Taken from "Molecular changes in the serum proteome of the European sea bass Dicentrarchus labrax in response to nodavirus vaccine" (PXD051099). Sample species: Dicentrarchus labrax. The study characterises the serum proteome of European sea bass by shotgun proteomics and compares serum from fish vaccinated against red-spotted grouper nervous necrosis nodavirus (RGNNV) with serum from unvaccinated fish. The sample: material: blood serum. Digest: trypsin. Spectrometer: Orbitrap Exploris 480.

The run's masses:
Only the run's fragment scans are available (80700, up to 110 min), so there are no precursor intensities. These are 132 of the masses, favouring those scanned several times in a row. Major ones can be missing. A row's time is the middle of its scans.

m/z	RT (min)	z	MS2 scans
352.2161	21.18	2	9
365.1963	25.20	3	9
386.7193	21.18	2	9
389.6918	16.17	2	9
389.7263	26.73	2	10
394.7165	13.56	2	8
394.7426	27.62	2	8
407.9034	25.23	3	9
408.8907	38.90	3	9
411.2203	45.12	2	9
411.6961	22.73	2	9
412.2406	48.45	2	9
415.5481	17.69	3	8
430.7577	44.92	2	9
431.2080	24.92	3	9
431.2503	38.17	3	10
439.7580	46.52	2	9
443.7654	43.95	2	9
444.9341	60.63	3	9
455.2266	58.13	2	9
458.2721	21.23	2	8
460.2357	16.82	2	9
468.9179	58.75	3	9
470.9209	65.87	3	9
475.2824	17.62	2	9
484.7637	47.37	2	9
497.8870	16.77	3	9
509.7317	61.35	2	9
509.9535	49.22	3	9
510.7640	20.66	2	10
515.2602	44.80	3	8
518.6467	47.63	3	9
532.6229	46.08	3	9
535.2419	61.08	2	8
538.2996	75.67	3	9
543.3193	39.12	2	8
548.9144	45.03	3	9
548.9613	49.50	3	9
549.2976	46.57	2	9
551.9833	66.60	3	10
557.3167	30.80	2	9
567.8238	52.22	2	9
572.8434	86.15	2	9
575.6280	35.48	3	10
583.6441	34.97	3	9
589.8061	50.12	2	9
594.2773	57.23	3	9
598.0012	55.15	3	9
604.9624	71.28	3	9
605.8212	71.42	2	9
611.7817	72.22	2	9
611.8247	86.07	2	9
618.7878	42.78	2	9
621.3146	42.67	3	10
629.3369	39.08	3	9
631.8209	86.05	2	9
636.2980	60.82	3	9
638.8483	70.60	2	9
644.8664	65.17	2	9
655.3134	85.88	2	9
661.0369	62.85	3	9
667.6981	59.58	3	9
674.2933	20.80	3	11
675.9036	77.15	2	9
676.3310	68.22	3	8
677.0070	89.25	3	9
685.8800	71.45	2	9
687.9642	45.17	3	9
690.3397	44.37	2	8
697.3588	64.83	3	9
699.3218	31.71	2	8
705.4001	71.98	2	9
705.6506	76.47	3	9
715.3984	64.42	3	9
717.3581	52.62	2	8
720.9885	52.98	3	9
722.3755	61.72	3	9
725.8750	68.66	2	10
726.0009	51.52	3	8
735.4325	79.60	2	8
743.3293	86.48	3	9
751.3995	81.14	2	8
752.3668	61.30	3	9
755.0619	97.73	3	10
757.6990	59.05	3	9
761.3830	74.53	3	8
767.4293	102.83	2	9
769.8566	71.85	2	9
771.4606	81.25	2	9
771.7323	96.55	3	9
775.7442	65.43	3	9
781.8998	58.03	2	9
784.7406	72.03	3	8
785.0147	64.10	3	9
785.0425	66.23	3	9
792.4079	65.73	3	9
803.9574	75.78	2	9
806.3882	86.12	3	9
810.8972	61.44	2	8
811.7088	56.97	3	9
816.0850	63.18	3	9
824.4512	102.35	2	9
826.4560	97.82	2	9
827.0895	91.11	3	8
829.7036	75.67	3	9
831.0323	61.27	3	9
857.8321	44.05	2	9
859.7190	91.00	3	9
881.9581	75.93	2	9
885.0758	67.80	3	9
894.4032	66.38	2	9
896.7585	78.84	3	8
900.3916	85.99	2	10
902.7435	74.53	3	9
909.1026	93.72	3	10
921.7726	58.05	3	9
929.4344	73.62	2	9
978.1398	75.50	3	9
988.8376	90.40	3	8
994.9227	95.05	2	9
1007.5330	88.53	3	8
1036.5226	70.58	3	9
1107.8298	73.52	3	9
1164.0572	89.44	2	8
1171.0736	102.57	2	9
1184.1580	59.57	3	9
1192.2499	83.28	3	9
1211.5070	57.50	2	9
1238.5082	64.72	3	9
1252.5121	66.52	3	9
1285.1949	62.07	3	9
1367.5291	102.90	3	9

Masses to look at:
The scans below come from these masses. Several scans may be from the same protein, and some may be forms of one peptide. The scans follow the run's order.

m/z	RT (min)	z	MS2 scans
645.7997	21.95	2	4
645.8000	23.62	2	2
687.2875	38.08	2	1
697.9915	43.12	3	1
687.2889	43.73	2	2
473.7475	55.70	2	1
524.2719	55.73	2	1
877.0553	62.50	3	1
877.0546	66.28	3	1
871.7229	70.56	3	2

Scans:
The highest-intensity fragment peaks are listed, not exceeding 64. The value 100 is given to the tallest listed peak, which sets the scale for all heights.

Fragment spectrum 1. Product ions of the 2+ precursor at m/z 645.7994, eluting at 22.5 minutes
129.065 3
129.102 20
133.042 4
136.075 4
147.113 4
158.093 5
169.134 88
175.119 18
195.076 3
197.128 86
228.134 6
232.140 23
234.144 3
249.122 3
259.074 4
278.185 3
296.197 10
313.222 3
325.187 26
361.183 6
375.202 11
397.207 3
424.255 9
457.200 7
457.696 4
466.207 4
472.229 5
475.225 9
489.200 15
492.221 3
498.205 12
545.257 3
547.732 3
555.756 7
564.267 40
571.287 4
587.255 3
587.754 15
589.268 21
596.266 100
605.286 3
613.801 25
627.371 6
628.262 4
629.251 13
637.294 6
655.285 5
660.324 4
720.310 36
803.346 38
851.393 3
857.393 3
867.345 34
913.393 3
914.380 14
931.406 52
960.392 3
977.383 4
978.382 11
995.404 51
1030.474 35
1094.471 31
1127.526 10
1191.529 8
Labelled peaks: 175.119 (y1), 232.140 (y2), 361.183 (y3), 475.225 (y4), 589.268 (y5), 720.310 (y6), 867.345 (y7), 995.404 (y8), 498.205 (y8(2+)), 1094.471 (y9), 1191.529 (y10), 596.266 (y10(2+)), 197.128 (b2), 296.197 (b3), 424.255 (b4), 571.287 (b5), 158.093 (y1-NH3), 803.346 (y7-CH4SO), 931.406 (y8-CH4SO), 978.382 (y8-NH3), 466.207 (y8-CH4SO(2+)), 489.200 (y8-H2O(2+)), 1030.474 (y9-CH4SO), 1127.526 (y10-CH4SO), 564.267 (y10-CH4SO(2+)), 587.255 (y10-H2O(2+)), 587.754 (y10-NH3(2+)), 278.185 (b3-H2O), 913.393 (b8-NH3), 169.134 (a2), 613.801 (p-CH4SO(2+)), 228.134 (int(VQ)), 325.187 (int(PVQ))
Suggested sequence: VPVQM(+15.99)MNNEGR (99%)
Protein: Thyroxine-binding globulin (LOC127375470, A0A8P4KNY5)

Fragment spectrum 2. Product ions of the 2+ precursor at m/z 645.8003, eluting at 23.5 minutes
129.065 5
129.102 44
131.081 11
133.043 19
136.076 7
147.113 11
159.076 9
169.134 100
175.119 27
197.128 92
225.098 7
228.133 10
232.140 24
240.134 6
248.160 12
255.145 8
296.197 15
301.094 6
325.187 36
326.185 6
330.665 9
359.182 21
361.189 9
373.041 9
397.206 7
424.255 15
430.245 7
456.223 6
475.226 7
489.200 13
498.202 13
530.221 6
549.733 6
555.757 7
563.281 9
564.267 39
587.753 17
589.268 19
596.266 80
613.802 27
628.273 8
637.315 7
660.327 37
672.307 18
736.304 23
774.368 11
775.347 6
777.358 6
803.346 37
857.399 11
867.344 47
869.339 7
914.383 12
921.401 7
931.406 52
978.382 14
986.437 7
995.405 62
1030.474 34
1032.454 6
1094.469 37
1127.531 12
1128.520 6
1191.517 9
The same precursor as scan 1. A modification may sit on another residue here, which would move the fragments between the two sites. Shared peaks include scan 1's y4, y5, y7, y8, y8(2+), y9, y10 and y10(2+).
Labelled peaks: 175.119 (y1), 232.140 (y2), 475.226 (y4), 589.268 (y5), 736.304 (y6), 867.344 (y7), 995.405 (y8), 498.202 (y8(2+)), 1094.469 (y9), 1191.517 (y10), 596.266 (y10(2+)), 197.128 (b2), 296.197 (b3), 424.255 (b4), 672.307 (y6-CH4SO), 803.346 (y7-CH4SO), 931.406 (y8-CH4SO), 978.382 (y8-NH3), 489.200 (y8-H2O(2+)), 1030.474 (y9-CH4SO), 1127.531 (y10-CH4SO), 564.267 (y10-CH4SO(2+)), 587.753 (y10-NH3(2+)), 169.134 (a2), 613.802 (p-CH4SO(2+)), 228.133 (int(VQ)), 325.187 (int(PVQ))
Suggested sequence: VPVQMM(+15.99)NNEGR (98%)
Protein: Thyroxine-binding globulin (LOC127375470, A0A8P4KNY5)

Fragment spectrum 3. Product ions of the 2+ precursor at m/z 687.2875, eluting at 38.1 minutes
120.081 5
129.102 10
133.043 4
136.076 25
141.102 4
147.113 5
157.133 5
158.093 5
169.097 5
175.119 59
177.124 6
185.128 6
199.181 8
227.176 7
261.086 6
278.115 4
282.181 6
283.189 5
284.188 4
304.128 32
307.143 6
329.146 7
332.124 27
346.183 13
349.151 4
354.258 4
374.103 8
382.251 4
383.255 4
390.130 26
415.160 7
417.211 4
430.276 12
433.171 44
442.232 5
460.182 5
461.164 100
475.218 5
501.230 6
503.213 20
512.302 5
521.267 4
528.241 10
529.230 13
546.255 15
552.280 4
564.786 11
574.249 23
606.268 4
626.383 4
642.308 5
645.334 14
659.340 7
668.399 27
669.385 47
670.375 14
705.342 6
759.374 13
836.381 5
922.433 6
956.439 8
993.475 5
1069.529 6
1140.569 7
Labelled peaks: 147.113 (y1), 606.268 (y5), 705.342 (y6), 836.381 (y7), 129.102 (y1-H2O), 374.103 (b3-NH3), 120.081 (F immonium)
Suggested sequence: QDM(+15.99)FMVDENTK (90%)
Protein: Thyroxine-binding globulin (LOC127375470, A0A8P4KNY5)
Apparently also in the isolation window: ASQSSLHSTGIAYNAIDGNR, charge 3, m/z 688.00; its peaks: 175.119 (y1), 346.183 (y3), 645.334 (y6), 759.374 (y7), 922.433 (y8), 956.439 (b10), 993.475 (y9), 1069.529 (b11), 1140.569 (b12)

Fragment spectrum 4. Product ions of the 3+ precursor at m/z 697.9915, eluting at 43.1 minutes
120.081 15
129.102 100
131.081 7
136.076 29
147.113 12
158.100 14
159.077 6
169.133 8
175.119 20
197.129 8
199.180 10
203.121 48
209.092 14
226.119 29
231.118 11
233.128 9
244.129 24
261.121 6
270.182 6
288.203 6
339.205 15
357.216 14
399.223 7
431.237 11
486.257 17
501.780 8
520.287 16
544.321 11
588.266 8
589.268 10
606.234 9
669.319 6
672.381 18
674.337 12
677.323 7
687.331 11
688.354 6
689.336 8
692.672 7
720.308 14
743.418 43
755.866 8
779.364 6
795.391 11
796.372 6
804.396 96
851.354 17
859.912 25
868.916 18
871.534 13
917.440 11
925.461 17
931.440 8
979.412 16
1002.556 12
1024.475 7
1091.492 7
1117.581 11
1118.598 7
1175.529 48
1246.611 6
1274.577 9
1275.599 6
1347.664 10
Compared with scan 1, the neutral mass is about 801.37 Da heavier. Recurring here: scan 1's y1, y5 and y6.
Labelled peaks: 175.119 (y1), 589.268 (y5), 720.308 (y6), 851.354 (y7), 979.412 (y8), 1175.529 (y10), 588.266 (y10(2+)), 1274.577 (y11), 931.440 (y16(2+)), 231.118 (b2), 917.440 (b8), 203.121 (a2)
Suggested sequence: MVDENTKVPVQMMNNEGR (90%)
Protein: Thyroxine-binding globulin (LOC127375470, A0A8P4KNY5)

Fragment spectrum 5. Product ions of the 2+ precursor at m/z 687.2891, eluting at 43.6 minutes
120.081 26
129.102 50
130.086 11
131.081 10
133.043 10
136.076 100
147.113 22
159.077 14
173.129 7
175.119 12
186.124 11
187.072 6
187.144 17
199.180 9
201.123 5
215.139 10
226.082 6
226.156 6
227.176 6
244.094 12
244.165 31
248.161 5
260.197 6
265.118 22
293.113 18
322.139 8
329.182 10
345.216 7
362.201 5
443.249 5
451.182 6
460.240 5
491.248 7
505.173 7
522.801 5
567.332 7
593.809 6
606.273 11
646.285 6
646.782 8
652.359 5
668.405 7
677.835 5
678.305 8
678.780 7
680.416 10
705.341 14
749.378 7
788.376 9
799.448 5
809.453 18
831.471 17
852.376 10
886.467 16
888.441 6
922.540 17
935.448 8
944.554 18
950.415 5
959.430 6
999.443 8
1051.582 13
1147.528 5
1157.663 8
The same precursor as scan 3, but 6 min later. A modification may sit on another residue here, which would move the fragments between the two sites. The peaks in common include scan 3's y1, y5 and y6.
Labelled peaks: 147.113 (y1), 248.161 (y2), 362.201 (y3), 491.248 (y4), 606.273 (y5), 705.341 (y6), 852.376 (y7), 999.443 (y8), 244.094 (b2), 129.102 (y1-H2O), 130.086 (y1-NH3), 788.376 (y7-CH4SO), 935.448 (y8-CH4SO), 226.082 (b2-H2O), 505.173 (b4-NH3), 678.780 (p-NH3(2+)), 120.081 (F immonium)
Suggested sequence: QDMFM(+15.99)VDENTK (99%)
Protein: Thyroxine-binding globulin (LOC127375470, A0A8P4KNY5)

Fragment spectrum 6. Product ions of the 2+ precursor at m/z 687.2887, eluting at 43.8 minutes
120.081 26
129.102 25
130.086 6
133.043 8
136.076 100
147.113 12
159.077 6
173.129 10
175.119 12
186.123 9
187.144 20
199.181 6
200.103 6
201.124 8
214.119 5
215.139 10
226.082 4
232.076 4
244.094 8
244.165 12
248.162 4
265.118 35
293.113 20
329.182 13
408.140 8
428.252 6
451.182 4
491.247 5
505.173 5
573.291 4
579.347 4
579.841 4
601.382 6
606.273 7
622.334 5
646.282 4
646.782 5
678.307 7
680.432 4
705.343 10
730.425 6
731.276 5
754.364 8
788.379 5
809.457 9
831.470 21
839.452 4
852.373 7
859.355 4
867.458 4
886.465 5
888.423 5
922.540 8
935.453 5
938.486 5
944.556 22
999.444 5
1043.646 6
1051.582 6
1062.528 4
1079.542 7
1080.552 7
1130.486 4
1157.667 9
The same precursor as scan 5 and at about the same time. The peaks in common include that scan's b2, y1, y2, y4, y5, y6, y7 and y8.
Labelled peaks: 147.113 (y1), 248.162 (y2), 491.247 (y4), 606.273 (y5), 705.343 (y6), 852.373 (y7), 999.444 (y8), 1130.486 (y9), 244.094 (b2), 129.102 (y1-H2O), 130.086 (y1-NH3), 788.379 (y7-CH4SO), 935.453 (y8-CH4SO), 226.082 (b2-H2O), 505.173 (b4-NH3), 120.081 (F immonium)
Suggested sequence: QDMFM(+15.99)VDENTK (99%)
Protein: Thyroxine-binding globulin (LOC127375470, A0A8P4KNY5)

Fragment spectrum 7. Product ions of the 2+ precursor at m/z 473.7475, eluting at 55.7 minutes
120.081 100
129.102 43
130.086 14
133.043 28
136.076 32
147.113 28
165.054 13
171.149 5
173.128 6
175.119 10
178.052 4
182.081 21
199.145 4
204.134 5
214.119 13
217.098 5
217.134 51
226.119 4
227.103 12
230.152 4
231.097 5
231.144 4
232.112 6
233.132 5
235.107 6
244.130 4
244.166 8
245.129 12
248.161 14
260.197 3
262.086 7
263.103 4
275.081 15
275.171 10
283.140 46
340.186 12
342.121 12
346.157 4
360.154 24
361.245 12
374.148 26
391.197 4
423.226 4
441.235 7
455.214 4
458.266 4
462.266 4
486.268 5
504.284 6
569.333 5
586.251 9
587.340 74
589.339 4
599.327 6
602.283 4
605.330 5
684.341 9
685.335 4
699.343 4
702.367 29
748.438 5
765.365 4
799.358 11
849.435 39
Labelled peaks: 147.113 (y1), 248.161 (y2), 361.245 (y3), 587.340 (y5), 702.367 (y6), 849.435 (y7), 245.129 (b2), 360.154 (b3), 586.251 (b5), 129.102 (y1-H2O), 130.086 (y1-NH3), 230.152 (y2-H2O), 569.333 (y5-H2O), 685.335 (y6-NH3), 217.134 (a2), 227.103 (int(PE)), 235.107 (int(FD-CO)), 263.103 (int(FD)), 340.186 (int(PEL)), 441.235 (int(PELT)), 455.214 (int(DPEL)), 120.081 (F immonium)
Suggested sequence: PFDPELTK (99%)
Protein: Thyroxine-binding globulin (LOC127375470, A0A8P4KNY5)

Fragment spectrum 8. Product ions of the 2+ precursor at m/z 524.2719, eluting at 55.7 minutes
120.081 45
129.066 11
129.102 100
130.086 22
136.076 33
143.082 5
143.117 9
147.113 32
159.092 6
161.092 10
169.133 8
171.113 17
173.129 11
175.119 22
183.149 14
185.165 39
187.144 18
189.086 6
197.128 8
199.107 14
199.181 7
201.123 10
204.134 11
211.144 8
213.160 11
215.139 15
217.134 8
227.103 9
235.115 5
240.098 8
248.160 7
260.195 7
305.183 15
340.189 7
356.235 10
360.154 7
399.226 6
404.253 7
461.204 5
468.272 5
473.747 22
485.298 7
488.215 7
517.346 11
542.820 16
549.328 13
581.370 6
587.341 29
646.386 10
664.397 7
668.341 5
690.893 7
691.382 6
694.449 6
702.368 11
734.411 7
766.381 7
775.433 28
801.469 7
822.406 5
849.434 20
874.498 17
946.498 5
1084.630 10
Compared with scan 7, this peptide measures about 101.05 Da heavier. The peaks in common include that scan's y1, y2, y5, y6 and y7. Moved by the same mass: that scan's b3 to 461.204 (b4 here).
Labelled peaks: 147.113 (y1), 248.160 (y2), 587.341 (y5), 702.368 (y6), 849.434 (y7), 946.498 (y8), 473.747 (y8(2+)), 199.107 (b2), 461.204 (b4), 129.102 (y1-H2O), 130.086 (y1-NH3), 171.113 (a2), 340.189 (int(PEL)), 360.154 (int(PFD)), 120.081 (F immonium)
Suggested sequence: TPFDPELTK (99%)
Protein: Thyroxine-binding globulin (LOC127375470, A0A8P4KNY5)

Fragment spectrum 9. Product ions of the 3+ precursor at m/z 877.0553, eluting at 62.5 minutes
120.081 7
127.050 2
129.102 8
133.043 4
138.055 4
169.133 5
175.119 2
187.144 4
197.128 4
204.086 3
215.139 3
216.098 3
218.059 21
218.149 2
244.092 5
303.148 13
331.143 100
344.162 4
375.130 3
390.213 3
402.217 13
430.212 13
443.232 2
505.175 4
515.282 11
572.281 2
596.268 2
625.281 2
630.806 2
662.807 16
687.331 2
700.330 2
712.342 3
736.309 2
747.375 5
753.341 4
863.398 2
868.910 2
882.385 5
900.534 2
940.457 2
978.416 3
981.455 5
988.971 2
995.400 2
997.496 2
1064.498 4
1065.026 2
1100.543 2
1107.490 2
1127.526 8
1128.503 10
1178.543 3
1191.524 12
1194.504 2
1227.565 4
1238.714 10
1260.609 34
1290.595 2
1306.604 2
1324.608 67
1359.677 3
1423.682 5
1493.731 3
Relative to scan 2, this peptide measures about 1338.56 Da heavier. Shared peaks include that scan's y1, y6, y8, y10 and y10(2+).
Labelled peaks: 175.119 (y1), 736.309 (y6), 995.400 (y8), 1191.524 (y10), 596.268 (y10(2+)), 1290.595 (y11), 988.971 (y17(2+)), 244.092 (b2), 375.130 (b3), 344.162 (y3-NH3), 1127.526 (y10-CH4SO), 505.175 (b4-NH3), 216.098 (a2), 120.081 (F immonium)
Suggested sequence: QDMFMVDENTKVPVQMM(+15.99)NNEGR (80%) / QDMFMVDENTKVPVQM(+15.99)MNNEGR (10%)
Protein: Thyroxine-binding globulin (LOC127375470, A0A8P4KNY5)
Apparently also in the isolation window: C(+57.02)GLVPVM(+15.99)VEQYDEAK, charge 2, m/z 877.41; its peaks: 218.059 (b2), 218.149 (y2), 331.143 (b3), 430.212 (b4), 625.281 (y5), 753.341 (y6), 882.385 (y7), 981.455 (y8), 1324.608 (y11), 1423.682 (y12)

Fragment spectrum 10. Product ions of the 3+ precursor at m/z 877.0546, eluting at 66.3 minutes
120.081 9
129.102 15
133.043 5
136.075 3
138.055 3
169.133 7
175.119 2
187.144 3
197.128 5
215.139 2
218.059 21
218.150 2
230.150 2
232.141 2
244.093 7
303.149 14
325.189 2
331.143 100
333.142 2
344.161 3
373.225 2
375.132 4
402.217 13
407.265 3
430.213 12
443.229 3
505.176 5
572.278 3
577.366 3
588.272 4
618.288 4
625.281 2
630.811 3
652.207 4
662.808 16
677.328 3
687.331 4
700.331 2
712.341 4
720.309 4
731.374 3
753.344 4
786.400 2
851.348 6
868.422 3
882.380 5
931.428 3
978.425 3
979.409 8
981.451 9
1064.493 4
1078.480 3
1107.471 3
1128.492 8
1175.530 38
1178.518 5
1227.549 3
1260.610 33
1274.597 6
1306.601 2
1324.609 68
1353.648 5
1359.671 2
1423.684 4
Compared with scan 1, the neutral mass is about 1338.56 Da heavier. The peaks in common include that scan's y1, y2 and y6.
Labelled peaks: 175.119 (y1), 232.141 (y2), 720.309 (y6), 851.348 (y7), 979.409 (y8), 1078.480 (y9), 1175.530 (y10), 588.272 (y10(2+)), 1274.597 (y11), 931.428 (y16(2+)), 244.093 (b2), 375.132 (b3), 505.176 (b4-NH3), 652.207 (b5-NH3), 325.189 (int(PVQ)), 120.081 (F immonium)
Suggested sequence: QDMFM(+15.99)VDENTKVPVQMMNNEGR (99%)
Protein: Thyroxine-binding globulin (LOC127375470, A0A8P4KNY5)
Apparently also in the isolation window: C(+57.02)GLVPVM(+15.99)VEQYDEAK, charge 2, m/z 877.41; its peaks: 218.059 (b2), 218.150 (y2), 331.143 (b3), 430.213 (b4), 625.281 (y5), 753.344 (y6), 882.380 (y7), 981.451 (y8), 1128.492 (y9), 1227.549 (y10), 1324.609 (y11), 1423.684 (y12)

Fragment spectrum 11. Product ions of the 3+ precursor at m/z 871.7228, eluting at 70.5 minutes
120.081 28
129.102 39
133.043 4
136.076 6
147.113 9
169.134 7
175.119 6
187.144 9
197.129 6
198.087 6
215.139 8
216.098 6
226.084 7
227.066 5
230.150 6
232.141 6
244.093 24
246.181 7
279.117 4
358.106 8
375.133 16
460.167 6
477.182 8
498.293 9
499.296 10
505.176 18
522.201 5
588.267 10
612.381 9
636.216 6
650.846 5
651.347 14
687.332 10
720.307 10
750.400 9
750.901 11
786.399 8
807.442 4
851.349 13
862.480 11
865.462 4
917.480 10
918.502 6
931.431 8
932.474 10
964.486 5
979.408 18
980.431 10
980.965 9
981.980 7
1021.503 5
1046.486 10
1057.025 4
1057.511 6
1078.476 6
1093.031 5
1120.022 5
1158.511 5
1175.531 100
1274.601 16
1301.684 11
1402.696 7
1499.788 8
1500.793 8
Against scan 10, the neutral mass is about 16.00 Da lighter. Recurring here: scan 10's y6, y7, y8, y9, y10, y10(2+), y11 and y16(2+).
Labelled peaks: 175.119 (y1), 232.141 (y2), 720.307 (y6), 851.349 (y7), 979.408 (y8), 1078.476 (y9), 1175.531 (y10), 588.267 (y10(2+)), 1274.601 (y11), 1402.696 (y12), 931.431 (y16(2+)), 980.965 (y17(2+)), 1046.486 (y18(2+)), 1120.022 (y19(2+)), 244.093 (b2), 375.133 (b3), 522.201 (b4), 1158.511 (y10-NH3), 226.084 (b2-H2O), 227.066 (b2-NH3), 358.106 (b3-NH3), 505.176 (b4-NH3), 636.216 (b5-NH3), 216.098 (a2), 169.134 (int(VP-CO)), 197.129 (int(VP)), 230.150 (int(TK)), 279.117 (int(MF)), 460.167 (int(DENT)), 120.081 (F immonium)
Suggested sequence: QDMFMVDENTKVPVQMMNNEGR (99%)
Protein: Thyroxine-binding globulin (LOC127375470, A0A8P4KNY5)

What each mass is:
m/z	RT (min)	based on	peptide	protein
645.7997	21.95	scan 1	VPVQM(+15.99)MNNEGR	Thyroxine-binding globulin (A0A8P4KNY5)
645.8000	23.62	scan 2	VPVQMM(+15.99)NNEGR	Thyroxine-binding globulin (A0A8P4KNY5)
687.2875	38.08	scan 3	QDM(+15.99)FMVDENTK	Thyroxine-binding globulin (A0A8P4KNY5)
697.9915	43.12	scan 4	MVDENTKVPVQMMNNEGR	Thyroxine-binding globulin (A0A8P4KNY5)
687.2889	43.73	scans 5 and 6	QDMFM(+15.99)VDENTK	Thyroxine-binding globulin (A0A8P4KNY5)
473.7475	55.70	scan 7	PFDPELTK	Thyroxine-binding globulin (A0A8P4KNY5)
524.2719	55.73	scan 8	TPFDPELTK	Thyroxine-binding globulin (A0A8P4KNY5)
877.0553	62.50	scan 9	QDMFMVDENTKVPVQMM(+15.99)NNEGR (site uncertain)	Thyroxine-binding globulin (A0A8P4KNY5)
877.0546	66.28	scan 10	QDMFM(+15.99)VDENTKVPVQMMNNEGR	Thyroxine-binding globulin (A0A8P4KNY5)
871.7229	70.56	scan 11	QDMFMVDENTKVPVQMMNNEGR	Thyroxine-binding globulin (A0A8P4KNY5)

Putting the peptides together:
- Scans 1, 2, 3, 4, 5, 6, 7, 8, 9, 10 and 11: 6 peptides of Thyroxine-binding globulin (LOC127375470, A0A8P4KNY5). These scans cover residues 218-248 of its 415 residues.